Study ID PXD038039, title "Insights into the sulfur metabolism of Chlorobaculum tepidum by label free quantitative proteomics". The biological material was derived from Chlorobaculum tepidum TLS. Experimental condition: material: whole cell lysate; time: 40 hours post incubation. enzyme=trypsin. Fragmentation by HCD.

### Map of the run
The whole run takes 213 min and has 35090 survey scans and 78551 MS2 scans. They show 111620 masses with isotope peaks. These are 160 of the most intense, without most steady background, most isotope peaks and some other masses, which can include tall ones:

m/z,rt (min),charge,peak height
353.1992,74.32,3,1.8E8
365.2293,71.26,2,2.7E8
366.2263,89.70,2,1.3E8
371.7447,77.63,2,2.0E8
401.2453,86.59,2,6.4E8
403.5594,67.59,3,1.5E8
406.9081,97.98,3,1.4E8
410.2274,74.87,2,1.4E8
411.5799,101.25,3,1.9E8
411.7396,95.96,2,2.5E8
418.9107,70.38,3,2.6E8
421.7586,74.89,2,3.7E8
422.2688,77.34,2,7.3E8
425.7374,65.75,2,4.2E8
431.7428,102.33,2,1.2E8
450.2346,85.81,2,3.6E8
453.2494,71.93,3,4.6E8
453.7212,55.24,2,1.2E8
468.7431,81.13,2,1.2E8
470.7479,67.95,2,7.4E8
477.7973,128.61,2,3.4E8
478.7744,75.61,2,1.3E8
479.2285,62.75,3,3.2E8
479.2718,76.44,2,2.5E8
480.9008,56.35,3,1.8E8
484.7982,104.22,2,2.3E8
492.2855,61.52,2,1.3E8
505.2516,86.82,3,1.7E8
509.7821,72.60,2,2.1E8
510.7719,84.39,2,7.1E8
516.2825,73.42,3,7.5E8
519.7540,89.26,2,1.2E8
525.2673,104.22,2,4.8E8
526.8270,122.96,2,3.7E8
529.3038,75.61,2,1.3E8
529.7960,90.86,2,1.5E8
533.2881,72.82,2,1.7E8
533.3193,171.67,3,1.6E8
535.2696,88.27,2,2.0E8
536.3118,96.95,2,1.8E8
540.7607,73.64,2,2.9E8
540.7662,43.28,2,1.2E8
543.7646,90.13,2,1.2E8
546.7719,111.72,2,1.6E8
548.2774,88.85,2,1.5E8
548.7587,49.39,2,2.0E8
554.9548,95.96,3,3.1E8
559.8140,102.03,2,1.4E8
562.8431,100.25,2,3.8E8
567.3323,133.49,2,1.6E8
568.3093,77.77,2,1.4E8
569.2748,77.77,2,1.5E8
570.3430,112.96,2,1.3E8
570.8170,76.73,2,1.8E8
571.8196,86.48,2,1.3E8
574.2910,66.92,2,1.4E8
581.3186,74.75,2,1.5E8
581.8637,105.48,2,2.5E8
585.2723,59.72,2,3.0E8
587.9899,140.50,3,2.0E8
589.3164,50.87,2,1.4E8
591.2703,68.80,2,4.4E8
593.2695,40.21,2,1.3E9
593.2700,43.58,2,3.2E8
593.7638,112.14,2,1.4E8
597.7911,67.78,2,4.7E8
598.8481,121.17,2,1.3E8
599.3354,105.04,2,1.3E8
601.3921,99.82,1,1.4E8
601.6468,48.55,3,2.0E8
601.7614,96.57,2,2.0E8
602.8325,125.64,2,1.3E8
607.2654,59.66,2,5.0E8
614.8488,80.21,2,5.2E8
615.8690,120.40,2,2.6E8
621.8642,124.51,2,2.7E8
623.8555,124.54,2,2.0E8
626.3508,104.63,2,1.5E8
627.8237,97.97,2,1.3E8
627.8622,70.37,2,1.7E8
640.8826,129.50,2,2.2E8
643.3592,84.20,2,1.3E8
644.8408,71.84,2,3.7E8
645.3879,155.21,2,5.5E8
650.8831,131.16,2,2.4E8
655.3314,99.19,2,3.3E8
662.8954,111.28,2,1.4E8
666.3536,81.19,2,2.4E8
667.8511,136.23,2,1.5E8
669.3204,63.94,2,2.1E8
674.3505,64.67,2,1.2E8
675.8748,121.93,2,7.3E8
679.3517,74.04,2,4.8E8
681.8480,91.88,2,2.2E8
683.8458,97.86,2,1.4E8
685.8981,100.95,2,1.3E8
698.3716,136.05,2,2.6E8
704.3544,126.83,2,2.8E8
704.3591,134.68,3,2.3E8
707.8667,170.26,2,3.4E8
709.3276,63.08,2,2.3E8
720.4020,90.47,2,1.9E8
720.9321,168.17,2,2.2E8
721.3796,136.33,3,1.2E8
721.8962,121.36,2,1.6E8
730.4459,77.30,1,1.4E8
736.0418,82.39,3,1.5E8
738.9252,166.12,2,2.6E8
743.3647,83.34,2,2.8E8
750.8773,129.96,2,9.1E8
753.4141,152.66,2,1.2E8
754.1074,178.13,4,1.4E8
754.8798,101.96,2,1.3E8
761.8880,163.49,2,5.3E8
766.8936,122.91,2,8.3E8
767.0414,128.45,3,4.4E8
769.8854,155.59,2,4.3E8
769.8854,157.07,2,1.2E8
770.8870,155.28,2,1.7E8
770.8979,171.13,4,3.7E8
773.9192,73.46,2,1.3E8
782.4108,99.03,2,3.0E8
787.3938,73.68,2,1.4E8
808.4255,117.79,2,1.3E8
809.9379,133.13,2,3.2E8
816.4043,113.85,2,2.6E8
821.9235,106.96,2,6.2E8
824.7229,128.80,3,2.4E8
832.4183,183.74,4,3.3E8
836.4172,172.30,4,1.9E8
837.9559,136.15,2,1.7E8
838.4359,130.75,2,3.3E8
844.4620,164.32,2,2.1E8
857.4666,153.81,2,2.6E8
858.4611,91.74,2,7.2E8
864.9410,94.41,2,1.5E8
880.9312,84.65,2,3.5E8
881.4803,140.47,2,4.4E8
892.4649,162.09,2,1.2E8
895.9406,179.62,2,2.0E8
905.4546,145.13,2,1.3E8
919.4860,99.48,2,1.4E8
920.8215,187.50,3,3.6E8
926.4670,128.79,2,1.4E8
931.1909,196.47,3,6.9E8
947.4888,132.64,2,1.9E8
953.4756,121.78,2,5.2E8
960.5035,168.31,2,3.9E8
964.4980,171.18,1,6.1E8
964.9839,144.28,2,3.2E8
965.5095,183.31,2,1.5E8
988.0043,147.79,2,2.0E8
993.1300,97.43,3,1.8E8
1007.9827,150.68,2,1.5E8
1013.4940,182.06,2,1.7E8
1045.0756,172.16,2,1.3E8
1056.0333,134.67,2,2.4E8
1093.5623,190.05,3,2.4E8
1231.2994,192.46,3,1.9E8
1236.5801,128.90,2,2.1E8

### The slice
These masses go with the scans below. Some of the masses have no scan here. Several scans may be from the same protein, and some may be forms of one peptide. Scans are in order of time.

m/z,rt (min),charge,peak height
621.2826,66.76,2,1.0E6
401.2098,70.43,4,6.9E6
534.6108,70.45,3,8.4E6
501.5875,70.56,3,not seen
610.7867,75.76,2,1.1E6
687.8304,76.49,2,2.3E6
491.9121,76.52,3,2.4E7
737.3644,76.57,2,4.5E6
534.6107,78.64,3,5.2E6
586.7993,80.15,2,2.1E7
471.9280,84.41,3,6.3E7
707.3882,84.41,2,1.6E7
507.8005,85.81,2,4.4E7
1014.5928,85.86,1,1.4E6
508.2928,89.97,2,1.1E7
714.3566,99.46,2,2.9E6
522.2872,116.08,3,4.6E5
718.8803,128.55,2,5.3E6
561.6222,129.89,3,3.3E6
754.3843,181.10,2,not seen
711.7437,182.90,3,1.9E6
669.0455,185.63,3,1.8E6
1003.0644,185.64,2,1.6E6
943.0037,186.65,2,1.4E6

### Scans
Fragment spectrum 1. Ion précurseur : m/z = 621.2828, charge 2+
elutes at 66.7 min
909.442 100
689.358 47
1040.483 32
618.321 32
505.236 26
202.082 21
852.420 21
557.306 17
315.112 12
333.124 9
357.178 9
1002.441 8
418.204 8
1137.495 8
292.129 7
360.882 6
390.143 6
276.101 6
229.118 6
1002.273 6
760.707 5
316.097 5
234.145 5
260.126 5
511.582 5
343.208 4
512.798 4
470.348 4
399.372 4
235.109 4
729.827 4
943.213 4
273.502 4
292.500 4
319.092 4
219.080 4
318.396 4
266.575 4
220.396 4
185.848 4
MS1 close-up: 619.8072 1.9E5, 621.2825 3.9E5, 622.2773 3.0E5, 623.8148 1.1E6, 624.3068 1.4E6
Annotation:
m/z 202.082: b(2)
m/z 219.080: int. SM
m/z 235.109: int. YA
m/z 276.101: int. SMG
m/z 292.129: int. GYA
m/z 315.112: b(3)-H2O
m/z 316.097: b(3)-NH3
m/z 333.124: b(3)
m/z 390.143: b(4)
m/z 418.204: y(4)
m/z 505.236: y(5)
m/z 618.321: y(6)
m/z 689.358: y(7)
m/z 852.420: y(8)
m/z 909.442: y(9)
m/z 1040.483: y(10)
Interpretation: NSMGYALSGGER (99%)

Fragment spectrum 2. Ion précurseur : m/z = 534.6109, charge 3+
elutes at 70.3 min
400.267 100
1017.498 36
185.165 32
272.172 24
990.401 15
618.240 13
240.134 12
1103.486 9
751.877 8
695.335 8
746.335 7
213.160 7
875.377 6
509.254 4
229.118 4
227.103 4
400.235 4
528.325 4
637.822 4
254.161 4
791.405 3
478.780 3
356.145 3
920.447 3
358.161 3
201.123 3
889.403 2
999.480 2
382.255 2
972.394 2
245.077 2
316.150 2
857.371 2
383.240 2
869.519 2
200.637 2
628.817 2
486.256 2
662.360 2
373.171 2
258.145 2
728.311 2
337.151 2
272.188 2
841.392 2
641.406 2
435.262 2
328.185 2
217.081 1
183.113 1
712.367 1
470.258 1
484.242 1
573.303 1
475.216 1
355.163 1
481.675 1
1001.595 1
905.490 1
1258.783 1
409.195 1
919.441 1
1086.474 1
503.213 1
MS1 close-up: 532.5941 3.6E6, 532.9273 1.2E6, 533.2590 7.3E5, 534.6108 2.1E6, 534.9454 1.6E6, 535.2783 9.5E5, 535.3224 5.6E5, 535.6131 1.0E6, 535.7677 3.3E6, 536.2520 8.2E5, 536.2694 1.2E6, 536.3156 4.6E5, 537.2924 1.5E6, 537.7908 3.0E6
Annotation:
m/z 185.165: a(2)
m/z 200.637: y(3) 2+
m/z 201.123: int. LD-CO
m/z 213.160: b(2)
m/z 217.081: int. DE-CO
m/z 227.103: int. PE
m/z 229.118: int. LD
m/z 240.134: int. EK-H2O
m/z 245.077: int. DE
m/z 254.161: int. PR
m/z 258.145: int. EK
m/z 328.185: b(3)
m/z 355.163: int. DEK-H2O
m/z 356.145: int. PEE
m/z 358.161: int. LDE
m/z 373.171: int. DEK
m/z 382.255: y(3)-H2O
m/z 383.240: y(3)-NH3
m/z 400.267: y(3)
m/z 484.242: int. EKPE
m/z 486.256: int. LDEK
m/z 503.213: int. PEEF
m/z 509.254: y(8) 2+
m/z 573.303: y(9) 2+
m/z 618.240: int. PEEFD
m/z 628.817: y(10)-H2O 2+
m/z 637.822: y(10) 2+
m/z 662.360: y(5)
m/z 695.335: y(11) 2+
m/z 751.877: y(12) 2+
m/z 791.405: y(6)
m/z 920.447: y(7)
m/z 999.480: y(8)-H2O
m/z 1017.498: y(8)
Interpretation: VLDEKPEEFDPRK (99%)

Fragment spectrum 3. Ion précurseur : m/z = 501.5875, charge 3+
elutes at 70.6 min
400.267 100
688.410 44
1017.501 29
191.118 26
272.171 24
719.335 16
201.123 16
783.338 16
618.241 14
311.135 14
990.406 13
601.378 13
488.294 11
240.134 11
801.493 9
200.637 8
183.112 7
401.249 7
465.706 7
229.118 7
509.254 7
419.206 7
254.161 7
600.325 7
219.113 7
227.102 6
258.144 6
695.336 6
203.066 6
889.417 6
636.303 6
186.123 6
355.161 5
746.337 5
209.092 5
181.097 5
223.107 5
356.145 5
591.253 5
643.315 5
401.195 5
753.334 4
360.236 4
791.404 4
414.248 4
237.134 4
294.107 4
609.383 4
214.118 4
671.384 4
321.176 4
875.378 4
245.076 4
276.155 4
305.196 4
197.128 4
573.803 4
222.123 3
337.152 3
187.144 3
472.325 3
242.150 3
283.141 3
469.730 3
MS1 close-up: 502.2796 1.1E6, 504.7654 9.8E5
Compared with scan 2, the neutral mass is about 99.07 Da lighter. Shared peaks include that scan's y(3), y(3) 2+, y(6), y(8), y(8) 2+ and y(11) 2+. Shifted by that mass: that scan's b(3) to 229.118 (b(2) here).
Annotation:
m/z 200.637: y(3) 2+
m/z 201.123: a(2)
m/z 229.118: b(2)
m/z 356.145: int. PEE
m/z 400.267: y(3)
m/z 509.254: y(8) 2+
m/z 618.241: int. PEEFD
m/z 695.336: y(11) 2+
m/z 791.404: y(6)
m/z 1017.501: y(8)
Interpretation: LDEKPEEFDPRK (65%); something else (35%)

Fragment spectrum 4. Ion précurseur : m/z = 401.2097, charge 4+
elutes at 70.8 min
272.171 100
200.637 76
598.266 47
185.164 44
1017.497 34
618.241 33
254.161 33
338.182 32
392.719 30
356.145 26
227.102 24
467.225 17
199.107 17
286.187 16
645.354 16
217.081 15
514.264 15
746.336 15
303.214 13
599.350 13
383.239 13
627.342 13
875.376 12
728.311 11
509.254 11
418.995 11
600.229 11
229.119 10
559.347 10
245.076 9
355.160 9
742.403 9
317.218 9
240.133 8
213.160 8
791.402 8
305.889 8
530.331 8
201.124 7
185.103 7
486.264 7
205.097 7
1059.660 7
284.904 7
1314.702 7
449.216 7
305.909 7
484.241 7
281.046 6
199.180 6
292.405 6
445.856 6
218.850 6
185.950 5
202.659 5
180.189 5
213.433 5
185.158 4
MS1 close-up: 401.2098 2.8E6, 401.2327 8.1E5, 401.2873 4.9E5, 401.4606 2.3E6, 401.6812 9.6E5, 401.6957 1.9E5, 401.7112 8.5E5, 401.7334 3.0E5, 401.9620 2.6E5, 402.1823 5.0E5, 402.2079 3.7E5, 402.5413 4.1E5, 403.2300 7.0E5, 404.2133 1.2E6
The same neutral mass as scan 2, at another charge. The peaks in common include that scan's b(2), y(3) 2+, y(6), y(8) and y(8) 2+.
Annotation:
m/z 185.164: a(2)
m/z 200.637: y(3) 2+
m/z 213.160: b(2)
m/z 286.187: y(2)-NH3
m/z 303.214: y(2)
m/z 356.145: int. PEE
m/z 383.239: y(3)-NH3
m/z 484.241: int. EKPE
m/z 509.254: y(8) 2+
m/z 618.241: int. PEEFD
m/z 791.402: y(6)
m/z 1017.497: y(8)
Interpretation: VLDEKPEEFDPRK (90%)

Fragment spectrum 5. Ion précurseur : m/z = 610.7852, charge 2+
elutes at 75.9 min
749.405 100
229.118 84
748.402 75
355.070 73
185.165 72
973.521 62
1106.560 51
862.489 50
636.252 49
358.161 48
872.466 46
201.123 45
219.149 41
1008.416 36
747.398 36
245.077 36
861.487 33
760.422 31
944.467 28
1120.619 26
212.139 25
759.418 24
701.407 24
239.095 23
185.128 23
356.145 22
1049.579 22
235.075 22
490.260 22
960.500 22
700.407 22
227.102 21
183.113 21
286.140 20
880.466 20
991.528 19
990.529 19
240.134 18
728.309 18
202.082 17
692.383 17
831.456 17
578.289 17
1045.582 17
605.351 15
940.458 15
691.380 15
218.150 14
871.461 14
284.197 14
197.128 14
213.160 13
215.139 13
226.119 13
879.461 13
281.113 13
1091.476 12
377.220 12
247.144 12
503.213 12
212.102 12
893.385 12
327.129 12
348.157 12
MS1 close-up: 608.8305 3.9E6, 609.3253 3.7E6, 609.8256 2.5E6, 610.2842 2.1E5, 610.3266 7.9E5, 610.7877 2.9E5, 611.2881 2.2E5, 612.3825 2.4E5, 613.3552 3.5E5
Annotation:
m/z 185.165: a(2)
m/z 213.160: b(2)
m/z 281.113: y(2)
m/z 636.252: y(5)
m/z 893.385: y(7)
m/z 940.458: b(8)
m/z 1008.416: y(8)
Interpretation: VLDEKPEEFD (55%); something else (45%)

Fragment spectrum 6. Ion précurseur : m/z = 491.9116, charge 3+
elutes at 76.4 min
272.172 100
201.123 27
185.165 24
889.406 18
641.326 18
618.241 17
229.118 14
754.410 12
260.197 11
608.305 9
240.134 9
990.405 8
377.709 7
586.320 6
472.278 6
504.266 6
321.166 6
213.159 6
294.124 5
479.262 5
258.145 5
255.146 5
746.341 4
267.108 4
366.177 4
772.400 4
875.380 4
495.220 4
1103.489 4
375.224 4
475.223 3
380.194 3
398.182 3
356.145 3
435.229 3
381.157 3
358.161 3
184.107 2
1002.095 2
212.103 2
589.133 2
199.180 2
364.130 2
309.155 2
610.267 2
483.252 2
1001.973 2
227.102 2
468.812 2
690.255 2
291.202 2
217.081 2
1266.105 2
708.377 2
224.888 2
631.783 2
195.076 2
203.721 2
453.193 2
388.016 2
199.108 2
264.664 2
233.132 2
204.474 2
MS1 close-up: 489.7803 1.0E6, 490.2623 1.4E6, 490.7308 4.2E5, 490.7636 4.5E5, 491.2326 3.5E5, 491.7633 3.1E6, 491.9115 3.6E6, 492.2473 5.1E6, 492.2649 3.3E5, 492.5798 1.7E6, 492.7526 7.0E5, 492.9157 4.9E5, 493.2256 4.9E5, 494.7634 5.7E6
Against scan 2, this peptide measures about 128.10 Da lighter. Shared peaks include that scan's b(2). Shifted by that mass: that scan's y(3) to 272.172 (y(2) here), y(8) to 889.406 (y(7) here).
Annotation:
m/z 185.165: a(2)
m/z 213.159: b(2)
m/z 255.146: y(2)-NH3
m/z 272.172: y(2)
m/z 356.145: int. PEE
m/z 358.161: int. LDE
m/z 618.241: int. PEEFD
m/z 889.406: y(7)
Interpretation: VLDEKPEEFDPR (85%); something else (15%)
Probably mixed in: DLIHEVEK, charge 2, m/z 491.76; its peaks: b(2) 229.118, y(3) 375.224, b(4) 479.262, y(4) 504.266, b(5) 608.305, y(5) 641.326, y(6) 754.410

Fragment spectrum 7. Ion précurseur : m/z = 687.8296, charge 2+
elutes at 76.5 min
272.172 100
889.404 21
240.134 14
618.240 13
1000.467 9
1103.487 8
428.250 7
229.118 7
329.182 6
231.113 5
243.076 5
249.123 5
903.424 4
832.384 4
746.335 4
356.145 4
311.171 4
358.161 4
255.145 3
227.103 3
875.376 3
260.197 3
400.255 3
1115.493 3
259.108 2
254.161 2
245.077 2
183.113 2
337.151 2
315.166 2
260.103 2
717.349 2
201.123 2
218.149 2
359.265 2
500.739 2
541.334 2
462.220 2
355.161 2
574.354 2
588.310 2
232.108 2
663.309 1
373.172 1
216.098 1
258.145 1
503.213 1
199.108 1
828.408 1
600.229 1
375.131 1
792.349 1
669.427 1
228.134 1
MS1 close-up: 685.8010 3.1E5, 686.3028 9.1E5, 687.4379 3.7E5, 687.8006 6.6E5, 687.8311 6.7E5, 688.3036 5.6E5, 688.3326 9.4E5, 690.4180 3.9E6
Annotation:
m/z 199.108: int. PE-CO
m/z 201.123: a(2)
m/z 227.103: int. PE
m/z 229.118: b(2)
m/z 240.134: int. EK-H2O
m/z 245.077: int. DE
m/z 254.161: y(2)-H2O
m/z 255.145: y(2)-NH3
m/z 258.145: int. EK
m/z 272.172: y(2)
m/z 355.161: int. DEK-H2O
m/z 356.145: int. PEE
m/z 358.161: b(3)
m/z 373.172: int. DEK
m/z 500.739: y(8)-NH3 2+
m/z 503.213: int. PEEF
m/z 618.240: int. PEEFD
m/z 663.309: y(5)
m/z 792.349: y(6)
m/z 889.404: y(7)
m/z 1000.467: y(8)-NH3
m/z 1103.487: b(9)
Interpretation: LDEKPEEFDPR (99%)

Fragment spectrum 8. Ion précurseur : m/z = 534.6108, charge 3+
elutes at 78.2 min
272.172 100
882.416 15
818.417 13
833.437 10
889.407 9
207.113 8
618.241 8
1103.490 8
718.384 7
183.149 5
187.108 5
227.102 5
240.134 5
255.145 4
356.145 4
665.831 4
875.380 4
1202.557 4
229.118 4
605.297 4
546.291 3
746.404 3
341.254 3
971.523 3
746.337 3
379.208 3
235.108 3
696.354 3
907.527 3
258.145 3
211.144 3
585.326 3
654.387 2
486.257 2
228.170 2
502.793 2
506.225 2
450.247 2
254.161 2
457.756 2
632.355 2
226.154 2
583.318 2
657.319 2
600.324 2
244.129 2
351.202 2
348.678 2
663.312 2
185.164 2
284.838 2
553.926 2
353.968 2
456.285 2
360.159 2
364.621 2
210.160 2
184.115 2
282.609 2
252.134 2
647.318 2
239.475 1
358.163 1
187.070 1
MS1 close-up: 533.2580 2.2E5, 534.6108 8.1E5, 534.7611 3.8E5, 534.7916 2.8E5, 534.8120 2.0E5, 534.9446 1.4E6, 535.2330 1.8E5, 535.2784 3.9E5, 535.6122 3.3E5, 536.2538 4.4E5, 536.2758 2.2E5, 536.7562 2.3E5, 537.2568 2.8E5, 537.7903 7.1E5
Against scan 6, the neutral mass is about 128.10 Da heavier. Recurring here: that scan's y(2) and y(7). Moved by the same mass: that scan's b(2) to 341.254 (b(3) here).
Annotation:
m/z 210.160: b(2)-H2O
m/z 211.144: b(2)-NH3
m/z 226.154: int. KP
m/z 227.102: int. PE
m/z 228.170: b(2)
m/z 229.118: int. LD
m/z 240.134: int. EK-H2O
m/z 254.161: y(2)-H2O
m/z 255.145: y(2)-NH3
m/z 258.145: int. EK
m/z 272.172: y(2)
m/z 341.254: b(3)
m/z 356.145: int. PEE
m/z 358.163: int. LDE
m/z 360.159: int. FDP
m/z 456.285: b(4)
m/z 486.257: int. LDEK
m/z 585.326: b(5)
m/z 618.241: int. PEEFD
m/z 657.319: b(11)-NH3 2+
m/z 663.312: y(5)
m/z 665.831: b(11) 2+
m/z 889.407: y(7)
Interpretation: KVLDEKPEEFDPR (99%)

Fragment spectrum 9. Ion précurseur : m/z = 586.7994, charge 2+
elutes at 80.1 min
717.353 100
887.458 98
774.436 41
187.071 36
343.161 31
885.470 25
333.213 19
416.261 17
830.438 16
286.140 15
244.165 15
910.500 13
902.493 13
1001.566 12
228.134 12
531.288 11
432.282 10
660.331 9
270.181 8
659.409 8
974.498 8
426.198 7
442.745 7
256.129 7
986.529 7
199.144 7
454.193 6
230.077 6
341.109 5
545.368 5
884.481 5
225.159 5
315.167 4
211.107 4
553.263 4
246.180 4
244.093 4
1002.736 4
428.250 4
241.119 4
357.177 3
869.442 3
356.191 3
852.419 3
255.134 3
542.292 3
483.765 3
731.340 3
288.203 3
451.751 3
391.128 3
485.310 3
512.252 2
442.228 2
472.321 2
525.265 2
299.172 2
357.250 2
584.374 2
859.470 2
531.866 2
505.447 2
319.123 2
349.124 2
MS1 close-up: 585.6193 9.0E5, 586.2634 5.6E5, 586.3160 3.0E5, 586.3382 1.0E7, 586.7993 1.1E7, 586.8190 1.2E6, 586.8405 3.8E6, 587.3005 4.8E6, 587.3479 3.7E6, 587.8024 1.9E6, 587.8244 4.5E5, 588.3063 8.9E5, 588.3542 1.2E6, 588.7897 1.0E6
Annotation:
m/z 187.071: b(2)
m/z 228.134: int. AVG
m/z 244.093: int. DQ
m/z 270.181: int. VGI
m/z 286.140: b(3)
m/z 288.203: y(2)
m/z 315.167: a(4)
m/z 343.161: b(4)
m/z 357.177: int. DQL
m/z 416.261: y(3)
m/z 531.288: y(4)
m/z 660.331: y(5)
m/z 717.353: y(6)
m/z 830.438: y(7)
m/z 869.442: y(8)-H2O
m/z 887.458: y(8)
m/z 986.529: y(9)
Interpretation: DAVGIGEDQLR (99%)
Probably mixed in: VVDQM(ox)VGALPK, charge 2, m/z 586.82; its peaks: b(2) 199.144, y(2) 244.165, y(3) 357.250, b(4) 442.228, y(5) 485.310, y(6) 584.374, y(8) 859.470, y(9) 974.498

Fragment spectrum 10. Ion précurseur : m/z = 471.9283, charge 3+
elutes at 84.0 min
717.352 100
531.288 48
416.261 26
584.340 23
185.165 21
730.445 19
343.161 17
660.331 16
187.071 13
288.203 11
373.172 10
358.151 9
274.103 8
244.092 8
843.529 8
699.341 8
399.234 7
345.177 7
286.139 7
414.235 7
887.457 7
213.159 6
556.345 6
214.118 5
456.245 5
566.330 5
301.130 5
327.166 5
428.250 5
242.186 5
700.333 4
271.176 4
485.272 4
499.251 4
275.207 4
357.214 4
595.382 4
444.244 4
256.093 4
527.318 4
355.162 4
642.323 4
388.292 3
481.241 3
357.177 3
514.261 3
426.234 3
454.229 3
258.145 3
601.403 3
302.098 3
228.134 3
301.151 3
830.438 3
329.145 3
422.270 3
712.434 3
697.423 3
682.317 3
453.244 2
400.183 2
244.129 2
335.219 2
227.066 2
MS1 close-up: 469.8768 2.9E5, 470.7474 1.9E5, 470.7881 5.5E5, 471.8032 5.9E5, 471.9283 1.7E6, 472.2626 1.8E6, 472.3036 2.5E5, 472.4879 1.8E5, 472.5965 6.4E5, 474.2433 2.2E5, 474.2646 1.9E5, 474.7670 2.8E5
Against scan 9, the neutral mass is about 241.18 Da heavier. Shared peaks include scan 9's y(2), y(3), y(4), y(5), y(6), y(7) and y(8). Moved by the same mass: scan 9's b(2) to 428.250 (b(4) here), b(3) to 527.318 (b(5) here), b(4) to 584.340 (b(6) here).
Annotation:
m/z 187.071: int. DA
m/z 228.134: int. AVG
m/z 242.186: b(2)
m/z 244.092: int. DQ
m/z 244.129: int. KD
m/z 271.176: y(2)-NH3
m/z 286.139: int. DAV
m/z 288.203: y(2)
m/z 302.098: int. GED
m/z 343.161: int. DAVG
m/z 357.177: int. DQL
m/z 357.214: b(3)
m/z 399.234: y(3)-NH3
m/z 414.235: int. KDAV
m/z 416.261: y(3)
m/z 428.250: b(4)
m/z 514.261: y(4)-NH3
m/z 527.318: b(5)
m/z 531.288: y(4)
m/z 556.345: a(6)
m/z 566.330: b(6)-H2O
m/z 584.340: b(6)
m/z 642.323: y(5)-H2O
m/z 660.331: y(5)
m/z 697.423: b(7)
m/z 699.341: y(6)-H2O
m/z 717.352: y(6)
m/z 830.438: y(7)
m/z 887.457: y(8)
Interpretation: LKDAVGIGEDQLR (99%)

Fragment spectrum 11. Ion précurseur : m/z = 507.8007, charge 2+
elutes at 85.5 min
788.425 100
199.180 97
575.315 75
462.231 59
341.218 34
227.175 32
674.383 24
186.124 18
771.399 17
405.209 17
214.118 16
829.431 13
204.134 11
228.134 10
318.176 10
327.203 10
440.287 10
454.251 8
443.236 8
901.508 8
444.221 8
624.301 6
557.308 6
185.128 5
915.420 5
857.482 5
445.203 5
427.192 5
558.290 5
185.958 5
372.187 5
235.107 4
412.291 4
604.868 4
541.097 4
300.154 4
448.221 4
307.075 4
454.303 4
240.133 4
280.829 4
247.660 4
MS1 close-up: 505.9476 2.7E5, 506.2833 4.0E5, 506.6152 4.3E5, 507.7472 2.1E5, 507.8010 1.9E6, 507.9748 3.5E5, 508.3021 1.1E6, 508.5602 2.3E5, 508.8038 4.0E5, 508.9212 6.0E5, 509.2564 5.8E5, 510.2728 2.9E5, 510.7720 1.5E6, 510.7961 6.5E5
Annotation:
m/z 186.124: y(2)-H2O
m/z 199.180: a(2)
m/z 204.134: y(2)
m/z 214.118: int. NV
m/z 227.175: b(2)
m/z 228.134: int. IN
m/z 318.176: y(3)
m/z 327.203: int. INV
m/z 341.218: b(3)
m/z 372.187: int. LGSN
m/z 405.209: y(4)
m/z 412.291: a(4)
m/z 440.287: b(4)
m/z 444.221: y(5)-H2O
m/z 445.203: y(5)-NH3
m/z 462.231: y(5)
m/z 557.308: y(6)-H2O
m/z 558.290: y(6)-NH3
m/z 575.315: y(6)
m/z 674.383: y(7)
m/z 771.399: y(8)-NH3
m/z 788.425: y(8)
m/z 901.508: y(9)
Interpretation: IINVLGSNGK (99%)

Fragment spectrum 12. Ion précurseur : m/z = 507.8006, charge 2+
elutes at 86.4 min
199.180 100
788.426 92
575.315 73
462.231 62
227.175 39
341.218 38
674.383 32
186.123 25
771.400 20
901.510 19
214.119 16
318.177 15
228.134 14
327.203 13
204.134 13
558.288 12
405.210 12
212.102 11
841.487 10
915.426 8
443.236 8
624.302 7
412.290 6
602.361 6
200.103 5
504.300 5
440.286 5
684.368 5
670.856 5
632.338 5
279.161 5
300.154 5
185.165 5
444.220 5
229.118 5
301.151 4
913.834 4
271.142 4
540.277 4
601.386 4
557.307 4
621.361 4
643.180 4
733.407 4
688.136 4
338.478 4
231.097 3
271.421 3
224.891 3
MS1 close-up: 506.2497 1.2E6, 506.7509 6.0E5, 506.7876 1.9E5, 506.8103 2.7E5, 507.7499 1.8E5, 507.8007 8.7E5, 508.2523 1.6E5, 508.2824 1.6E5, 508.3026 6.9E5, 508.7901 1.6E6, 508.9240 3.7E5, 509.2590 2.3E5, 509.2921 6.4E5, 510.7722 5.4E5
The same precursor as scan 11. Shared peaks include that scan's y(2), y(3), y(4), y(5), y(6), y(7), y(8) and y(9).
Annotation:
m/z 186.123: y(2)-H2O
m/z 199.180: a(2)
m/z 204.134: y(2)
m/z 214.119: int. NV
m/z 227.175: b(2)
m/z 228.134: int. IN
m/z 301.151: y(3)-NH3
m/z 318.177: y(3)
m/z 327.203: int. INV
m/z 341.218: b(3)
m/z 405.210: y(4)
m/z 412.290: a(4)
m/z 440.286: b(4)
m/z 444.220: y(5)-H2O
m/z 462.231: y(5)
m/z 557.307: y(6)-H2O
m/z 558.288: y(6)-NH3
m/z 575.315: y(6)
m/z 674.383: y(7)
m/z 771.400: y(8)-NH3
m/z 788.426: y(8)
m/z 901.510: y(9)
Interpretation: IINVLGSNGK (99%)

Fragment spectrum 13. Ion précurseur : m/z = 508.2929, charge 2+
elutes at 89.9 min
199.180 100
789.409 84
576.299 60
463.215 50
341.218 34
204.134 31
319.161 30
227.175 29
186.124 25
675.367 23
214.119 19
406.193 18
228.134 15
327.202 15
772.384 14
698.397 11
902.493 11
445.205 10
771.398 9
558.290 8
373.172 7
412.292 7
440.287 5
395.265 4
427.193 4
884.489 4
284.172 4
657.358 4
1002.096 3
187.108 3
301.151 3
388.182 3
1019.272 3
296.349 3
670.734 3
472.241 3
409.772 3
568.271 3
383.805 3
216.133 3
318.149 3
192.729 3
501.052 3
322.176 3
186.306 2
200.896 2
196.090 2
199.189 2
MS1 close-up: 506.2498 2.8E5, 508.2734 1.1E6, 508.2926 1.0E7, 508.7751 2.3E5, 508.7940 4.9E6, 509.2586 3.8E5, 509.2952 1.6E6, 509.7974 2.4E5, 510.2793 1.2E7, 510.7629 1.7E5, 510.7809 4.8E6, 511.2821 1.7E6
Relative to scan 11, the neutral mass is about 0.98 Da heavier. The peaks in common include that scan's b(2), b(3), b(4) and y(2). Shifted by that mass: scan 11's y(3) to 319.161, y(4) to 406.193, y(5) to 463.215, y(6) to 576.299, y(7) to 675.367.
Annotation:
m/z 186.124: y(2)-H2O
m/z 187.108: y(2)-NH3
m/z 199.180: a(2)
m/z 204.134: y(2)
m/z 214.119: int. NV
m/z 227.175: b(2)
m/z 228.134: int. IN
m/z 301.151: y(3)-H2O
m/z 319.161: y(3)
m/z 327.202: int. INV
m/z 341.218: b(3)
m/z 373.172: int. LGSN(deam)
m/z 388.182: y(4)-H2O
m/z 406.193: y(4)
m/z 412.292: a(4)
m/z 440.287: b(4)
m/z 445.205: y(5)-H2O
m/z 463.215: y(5)
m/z 558.290: y(6)-H2O
m/z 576.299: y(6)
m/z 657.358: y(7)-H2O
m/z 675.367: y(7)
m/z 771.398: y(8)-H2O
m/z 772.384: y(8)-NH3
m/z 789.409: y(8)
m/z 884.489: y(9)-H2O
m/z 902.493: y(9)
Interpretation: IINVLGSN(deam)GK (99%)

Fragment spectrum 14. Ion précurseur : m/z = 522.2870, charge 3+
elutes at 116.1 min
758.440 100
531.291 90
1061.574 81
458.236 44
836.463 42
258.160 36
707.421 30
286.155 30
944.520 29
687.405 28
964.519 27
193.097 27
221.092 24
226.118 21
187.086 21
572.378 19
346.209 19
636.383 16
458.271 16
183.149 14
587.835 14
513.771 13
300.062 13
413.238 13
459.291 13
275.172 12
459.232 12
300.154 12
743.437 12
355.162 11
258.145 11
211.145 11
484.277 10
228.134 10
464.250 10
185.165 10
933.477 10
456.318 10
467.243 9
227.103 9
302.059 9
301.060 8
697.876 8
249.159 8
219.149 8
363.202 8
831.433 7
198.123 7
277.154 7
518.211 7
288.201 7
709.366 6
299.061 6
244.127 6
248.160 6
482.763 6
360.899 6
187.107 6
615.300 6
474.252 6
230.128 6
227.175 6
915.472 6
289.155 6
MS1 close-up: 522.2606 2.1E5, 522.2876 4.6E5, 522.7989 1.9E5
Annotation:
m/z 228.134: b(3)
m/z 258.145: int. ASV
m/z 355.162: int. PQE
m/z 474.252: y(8)-NH3 2+
m/z 482.763: y(8) 2+
m/z 531.291: y(9) 2+
m/z 587.835: y(10) 2+
m/z 636.383: y(5)
m/z 697.876: y(12) 2+
m/z 707.421: y(6)
m/z 836.463: y(7)
m/z 964.519: y(8)
m/z 1061.574: y(9)
Interpretation: GIGYLPQEASVFRK (99%)
Probably mixed in: VWADILAQK, charge 2, m/z 522.30; its peaks: y(2) 275.172, b(2) 286.155, y(3) 346.209, y(4) 459.291, y(5) 572.378, y(6) 687.405, y(7) 758.440, y(8) 944.520

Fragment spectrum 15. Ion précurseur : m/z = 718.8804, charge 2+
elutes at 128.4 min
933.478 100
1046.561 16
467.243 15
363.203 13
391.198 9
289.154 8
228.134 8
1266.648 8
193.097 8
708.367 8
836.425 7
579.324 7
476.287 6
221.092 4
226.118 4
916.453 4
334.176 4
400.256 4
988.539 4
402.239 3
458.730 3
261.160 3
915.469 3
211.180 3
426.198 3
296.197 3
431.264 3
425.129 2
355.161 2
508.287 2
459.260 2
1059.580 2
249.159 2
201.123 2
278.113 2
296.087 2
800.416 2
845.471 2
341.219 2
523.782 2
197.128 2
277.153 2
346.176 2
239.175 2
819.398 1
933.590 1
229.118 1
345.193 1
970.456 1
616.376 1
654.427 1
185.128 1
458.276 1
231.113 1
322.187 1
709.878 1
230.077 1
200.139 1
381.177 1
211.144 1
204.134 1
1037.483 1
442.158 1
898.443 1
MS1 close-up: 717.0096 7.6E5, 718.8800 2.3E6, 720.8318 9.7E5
Compared with scan 14, this peptide measures about 128.09 Da lighter. The peaks in common include that scan's b(3). Moved by the same mass: that scan's y(5) to 508.287 (y(4) here), y(6) to 579.324 (y(5) here), y(7) to 708.367 (y(6) here), y(8) to 836.425 (y(7) here), y(9) to 933.478 (y(8) here).
Annotation:
m/z 193.097: int. GY-CO
m/z 200.139: a(3)
m/z 211.144: int. LP
m/z 221.092: int. GY
m/z 226.118: int. PQ
m/z 228.134: b(3)
m/z 249.159: int. YL-CO
m/z 277.153: int. YL
m/z 322.187: y(2)
m/z 334.176: int. IGY
m/z 346.176: y(6)-NH3 2+
m/z 355.161: int. PQE
m/z 363.203: a(4)
m/z 391.198: b(4)
m/z 426.198: int. PQEA
m/z 458.730: y(8)-NH3 2+
m/z 467.243: y(8) 2+
m/z 508.287: y(4)
m/z 523.782: y(9) 2+
m/z 579.324: y(5)
m/z 708.367: y(6)
m/z 709.878: parent-H2O 2+
m/z 819.398: y(7)-NH3
m/z 836.425: y(7)
m/z 915.469: y(8)-H2O
m/z 916.453: y(8)-NH3
m/z 933.478: y(8)
m/z 1046.561: y(9)
m/z 1266.648: y(11)
Interpretation: GIGYLPQEASVFR (99%)

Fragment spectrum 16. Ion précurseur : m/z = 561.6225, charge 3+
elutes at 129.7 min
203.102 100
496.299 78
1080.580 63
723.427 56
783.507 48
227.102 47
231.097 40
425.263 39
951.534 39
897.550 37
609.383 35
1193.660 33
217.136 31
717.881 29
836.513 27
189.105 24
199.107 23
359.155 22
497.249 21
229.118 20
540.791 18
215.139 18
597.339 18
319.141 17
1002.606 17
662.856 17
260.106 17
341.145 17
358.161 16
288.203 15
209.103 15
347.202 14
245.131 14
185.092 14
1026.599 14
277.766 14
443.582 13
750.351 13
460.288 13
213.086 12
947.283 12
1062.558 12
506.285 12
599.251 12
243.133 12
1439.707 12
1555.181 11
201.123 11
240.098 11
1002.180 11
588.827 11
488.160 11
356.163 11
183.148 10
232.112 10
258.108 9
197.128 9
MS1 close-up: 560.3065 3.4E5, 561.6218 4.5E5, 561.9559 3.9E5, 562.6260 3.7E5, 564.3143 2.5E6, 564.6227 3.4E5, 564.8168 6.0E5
Annotation:
m/z 201.123: int. DL-CO
m/z 203.102: a(2)
m/z 209.103: int. AH
m/z 213.086: b(2)-H2O
m/z 215.139: int. LE-CO
m/z 217.136: int. ML-CO
m/z 229.118: int. DL
m/z 231.097: b(2)
m/z 232.112: int. QM-CO
m/z 240.098: int. EQ-H2O
m/z 243.133: int. LE
m/z 245.131: int. ML
m/z 258.108: int. EQ
m/z 260.106: int. QM
m/z 288.203: y(2)
m/z 341.145: b(3)-H2O
m/z 358.161: int. LED
m/z 359.155: b(3)
m/z 425.263: y(3)
m/z 496.299: y(4)
m/z 540.791: y(9) 2+
m/z 588.827: y(10)-NH3 2+
m/z 597.339: y(10) 2+
m/z 609.383: y(5)
m/z 662.856: y(11) 2+
m/z 717.881: y(12)-H2O 2+
m/z 723.427: y(6)
m/z 836.513: y(7)
m/z 951.534: y(8)
m/z 1062.558: y(9)-H2O
m/z 1080.580: y(9)
m/z 1193.660: y(10)
Interpretation: TEQMLEDLNIAHIR (99%)

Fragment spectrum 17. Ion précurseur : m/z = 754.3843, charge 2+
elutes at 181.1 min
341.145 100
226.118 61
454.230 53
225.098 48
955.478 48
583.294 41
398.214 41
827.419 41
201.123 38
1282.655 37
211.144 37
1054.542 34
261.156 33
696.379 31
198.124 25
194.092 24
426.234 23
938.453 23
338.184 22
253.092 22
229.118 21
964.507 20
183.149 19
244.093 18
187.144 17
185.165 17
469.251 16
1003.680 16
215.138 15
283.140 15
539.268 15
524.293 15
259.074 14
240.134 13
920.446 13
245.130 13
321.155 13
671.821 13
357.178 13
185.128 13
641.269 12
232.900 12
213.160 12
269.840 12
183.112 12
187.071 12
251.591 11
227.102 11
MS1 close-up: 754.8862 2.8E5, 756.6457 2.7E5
Annotation:
m/z 185.165: int. LV-CO
m/z 198.124: a(2)
m/z 201.123: int. DL-CO
m/z 213.160: int. LV
m/z 226.118: b(2)
m/z 229.118: int. DL
m/z 244.093: int. QD
m/z 245.130: int. MI
m/z 261.156: y(3)
m/z 341.145: b(3)
m/z 357.178: int. QDL
m/z 398.214: y(4)
m/z 426.234: a(4)
m/z 454.230: b(4)
m/z 469.251: y(5)
m/z 583.294: y(6)
m/z 696.379: y(7)
m/z 827.419: y(8)
m/z 938.453: y(9)-NH3
m/z 955.478: y(9)
m/z 1054.542: y(10)
m/z 1282.655: y(12)
Interpretation: PQDLVQMINAHGGK (99%)

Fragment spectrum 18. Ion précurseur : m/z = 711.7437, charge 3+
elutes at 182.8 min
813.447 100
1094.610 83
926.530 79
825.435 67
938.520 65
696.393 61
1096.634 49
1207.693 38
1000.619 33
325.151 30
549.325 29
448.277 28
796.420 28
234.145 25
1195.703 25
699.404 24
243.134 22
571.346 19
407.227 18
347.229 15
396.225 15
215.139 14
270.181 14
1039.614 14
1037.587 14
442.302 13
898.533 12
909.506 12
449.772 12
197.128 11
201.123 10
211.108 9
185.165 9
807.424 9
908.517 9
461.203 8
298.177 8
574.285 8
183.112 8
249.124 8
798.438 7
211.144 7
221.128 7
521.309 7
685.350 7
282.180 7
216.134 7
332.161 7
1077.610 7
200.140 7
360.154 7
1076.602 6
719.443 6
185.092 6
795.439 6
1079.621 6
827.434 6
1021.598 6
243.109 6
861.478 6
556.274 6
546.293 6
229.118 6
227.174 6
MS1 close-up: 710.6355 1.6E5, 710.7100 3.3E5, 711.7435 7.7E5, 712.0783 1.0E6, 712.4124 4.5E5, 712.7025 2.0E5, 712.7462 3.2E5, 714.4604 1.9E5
Annotation:
m/z 183.112: int. TV-H2O
m/z 197.128: int. LT-H2O
m/z 201.123: int. TV
m/z 211.108: int. VE-H2O
m/z 215.139: int. LT
m/z 216.134: y(2)-H2O
m/z 221.128: int. FT-CO
m/z 227.174: int. IL
m/z 229.118: int. VE
m/z 234.145: y(2)
m/z 243.109: int. QN
m/z 243.134: int. LE
m/z 249.124: int. FT
m/z 270.181: int. LGV
m/z 347.229: y(3)
m/z 407.227: b(7) 2+
m/z 442.302: b(4)
m/z 448.277: y(4)
m/z 549.325: y(5)
m/z 571.346: b(5)
m/z 696.393: y(6)
m/z 699.404: b(6)
m/z 795.439: b(7)-H2O
m/z 796.420: b(7)-NH3
m/z 807.424: y(7)-H2O
m/z 813.447: b(7)
m/z 825.435: y(7)
m/z 898.533: a(8)
m/z 908.517: b(8)-H2O
m/z 909.506: b(8)-NH3
m/z 926.530: b(8)
m/z 938.520: y(8)
m/z 1021.598: b(9)-H2O
m/z 1037.587: y(9)
m/z 1039.614: b(9)
m/z 1076.602: y(10)-H2O
m/z 1077.610: y(10)-H2O isotope
m/z 1094.610: y(10)
m/z 1096.634: b(10)
m/z 1195.703: b(11)
m/z 1207.693: y(11)
Interpretation: KLTVEQNILGVLEFTTLSK (99%)

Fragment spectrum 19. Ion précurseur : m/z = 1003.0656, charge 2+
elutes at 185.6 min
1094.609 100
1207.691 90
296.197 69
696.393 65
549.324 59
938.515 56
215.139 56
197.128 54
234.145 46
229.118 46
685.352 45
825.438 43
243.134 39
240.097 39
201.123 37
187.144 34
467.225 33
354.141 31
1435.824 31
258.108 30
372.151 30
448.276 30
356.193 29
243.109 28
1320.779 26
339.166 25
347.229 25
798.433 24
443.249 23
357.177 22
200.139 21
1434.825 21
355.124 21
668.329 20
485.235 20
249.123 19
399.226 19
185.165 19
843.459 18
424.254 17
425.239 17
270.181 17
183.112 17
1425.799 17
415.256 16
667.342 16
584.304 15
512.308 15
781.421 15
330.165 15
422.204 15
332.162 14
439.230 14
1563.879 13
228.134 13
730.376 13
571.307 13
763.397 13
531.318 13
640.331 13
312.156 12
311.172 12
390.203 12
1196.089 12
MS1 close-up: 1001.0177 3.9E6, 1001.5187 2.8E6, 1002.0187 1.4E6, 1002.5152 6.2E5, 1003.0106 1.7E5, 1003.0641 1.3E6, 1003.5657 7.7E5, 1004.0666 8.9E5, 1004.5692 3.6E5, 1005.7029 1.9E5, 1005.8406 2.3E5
Compared with scan 18, the neutral mass is about 128.09 Da lighter. The peaks in common include that scan's y(3), y(4), y(5), y(6), y(7), y(8), y(10) and y(11). Moved by the same mass: scan 18's b(5) to 443.249 (b(4) here), b(6) to 571.307 (b(5) here), b(7) to 685.352 (b(6) here), b(8) to 798.433 (b(7) here).
Annotation:
m/z 183.112: int. TV-H2O
m/z 187.144: a(2)
m/z 197.128: b(2)-H2O
m/z 200.139: int. NI-CO
m/z 201.123: int. TV
m/z 215.139: b(2)
m/z 228.134: int. NI
m/z 229.118: int. VE
m/z 234.145: y(2)
m/z 240.097: int. EQ-H2O
m/z 243.109: int. QN
m/z 243.134: int. LE
m/z 249.123: int. FT
m/z 258.108: int. EQ
m/z 270.181: int. LGV
m/z 296.197: b(3)-H2O
m/z 312.156: int. TVE-H2O
m/z 330.165: int. TVE
m/z 339.166: int. VEQ-H2O
m/z 347.229: y(3)
m/z 354.141: int. EQN-H2O
m/z 356.193: int. QNI
m/z 357.177: int. VEQ
m/z 372.151: int. EQN
m/z 390.203: int. LEF
m/z 399.226: int. GVLE
m/z 415.256: a(4)
m/z 425.239: b(4)-H2O
m/z 443.249: b(4)
m/z 448.276: y(4)
m/z 485.235: int. EQNI
m/z 531.318: y(5)-H2O
m/z 549.324: y(5)
m/z 571.307: b(5)
m/z 667.342: b(6)-H2O
m/z 668.329: b(6)-NH3
m/z 685.352: b(6)
m/z 696.393: y(6)
m/z 798.433: b(7)
m/z 825.438: y(7)
m/z 938.515: y(8)
m/z 1094.609: y(10)
m/z 1207.691: y(11)
m/z 1320.779: y(12)
m/z 1434.825: y(13)
m/z 1435.824: y(13) isotope
Interpretation: LTVEQNILGVLEFTTLSK (99%)

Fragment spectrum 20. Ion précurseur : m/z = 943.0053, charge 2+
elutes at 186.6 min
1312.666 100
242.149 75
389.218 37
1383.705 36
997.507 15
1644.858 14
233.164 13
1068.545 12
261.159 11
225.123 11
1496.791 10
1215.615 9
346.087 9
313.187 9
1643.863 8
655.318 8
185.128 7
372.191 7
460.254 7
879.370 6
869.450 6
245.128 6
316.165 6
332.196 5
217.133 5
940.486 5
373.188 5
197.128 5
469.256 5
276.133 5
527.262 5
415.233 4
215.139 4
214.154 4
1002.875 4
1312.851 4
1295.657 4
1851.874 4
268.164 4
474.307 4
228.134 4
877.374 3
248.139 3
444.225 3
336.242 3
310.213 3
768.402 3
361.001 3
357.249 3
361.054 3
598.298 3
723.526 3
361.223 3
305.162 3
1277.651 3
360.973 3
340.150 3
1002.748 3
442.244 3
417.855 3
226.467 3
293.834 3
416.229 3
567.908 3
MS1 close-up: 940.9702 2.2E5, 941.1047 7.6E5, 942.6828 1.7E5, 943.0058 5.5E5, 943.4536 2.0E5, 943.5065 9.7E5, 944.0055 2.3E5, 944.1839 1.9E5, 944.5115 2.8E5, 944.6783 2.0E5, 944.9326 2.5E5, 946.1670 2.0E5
Annotation: none
Interpretation: no peptide assigned

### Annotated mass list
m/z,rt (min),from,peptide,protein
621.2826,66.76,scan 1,NSMGYALSGGER,"ABC transporter, ATP-binding protein (Q8KB88)"
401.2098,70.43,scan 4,VLDEKPEEFDPRK,fbaA
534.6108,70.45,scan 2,VLDEKPEEFDPRK,fbaA
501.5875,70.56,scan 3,LDEKPEEFDPRK (uncertain),"fbaA, if the peptide is right"
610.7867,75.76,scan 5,VLDEKPEEFD (uncertain),"fbaA, if the peptide is right"
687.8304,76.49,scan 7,LDEKPEEFDPR,fbaA
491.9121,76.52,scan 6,VLDEKPEEFDPR,fbaA
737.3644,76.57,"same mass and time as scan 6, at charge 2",VLDEKPEEFDPR,fbaA
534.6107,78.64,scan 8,KVLDEKPEEFDPR,fbaA
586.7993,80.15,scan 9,DAVGIGEDQLR,fbaA
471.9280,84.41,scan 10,LKDAVGIGEDQLR,fbaA
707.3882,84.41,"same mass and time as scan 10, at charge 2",LKDAVGIGEDQLR,fbaA
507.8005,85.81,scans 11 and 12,IINVLGSNGK,fbaA
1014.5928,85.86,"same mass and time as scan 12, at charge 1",IINVLGSNGK,fbaA
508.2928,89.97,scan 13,IINVLGSN(deam)GK,fbaA
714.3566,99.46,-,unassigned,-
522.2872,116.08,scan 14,GIGYLPQEASVFRK,"ABC transporter, ATP-binding protein (Q8KB88)"
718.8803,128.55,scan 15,GIGYLPQEASVFR,"ABC transporter, ATP-binding protein (Q8KB88)"
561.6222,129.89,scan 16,TEQMLEDLNIAHIR,"ABC transporter, ATP-binding protein (Q8KB88)"
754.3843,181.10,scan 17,PQDLVQMINAHGGK,fbaA
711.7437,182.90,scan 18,KLTVEQNILGVLEFTTLSK,"ABC transporter, ATP-binding protein (Q8KB88)"
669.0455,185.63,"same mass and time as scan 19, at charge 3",LTVEQNILGVLEFTTLSK,"ABC transporter, ATP-binding protein (Q8KB88)"
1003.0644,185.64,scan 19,LTVEQNILGVLEFTTLSK,"ABC transporter, ATP-binding protein (Q8KB88)"
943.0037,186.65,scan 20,unassigned,-

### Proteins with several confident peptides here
- Scans 1, 14, 15, 16, 18 and 19: 6 peptides of ABC transporter, ATP-binding protein (CT1901, Q8KB88). These scans cover residues 83-114 and 121-146 of its 247 residues.
- Scans 2, 4, 6, 7, 8, 9, 10, 11, 12, 13 and 17: 8 peptides of fructose-bisphosphate aldolase (fbaA, Q8KDJ7). These scans cover residues 231-257, 283-296 and 313-322 of its 323 residues. Scans 3 and 5 may belong here too.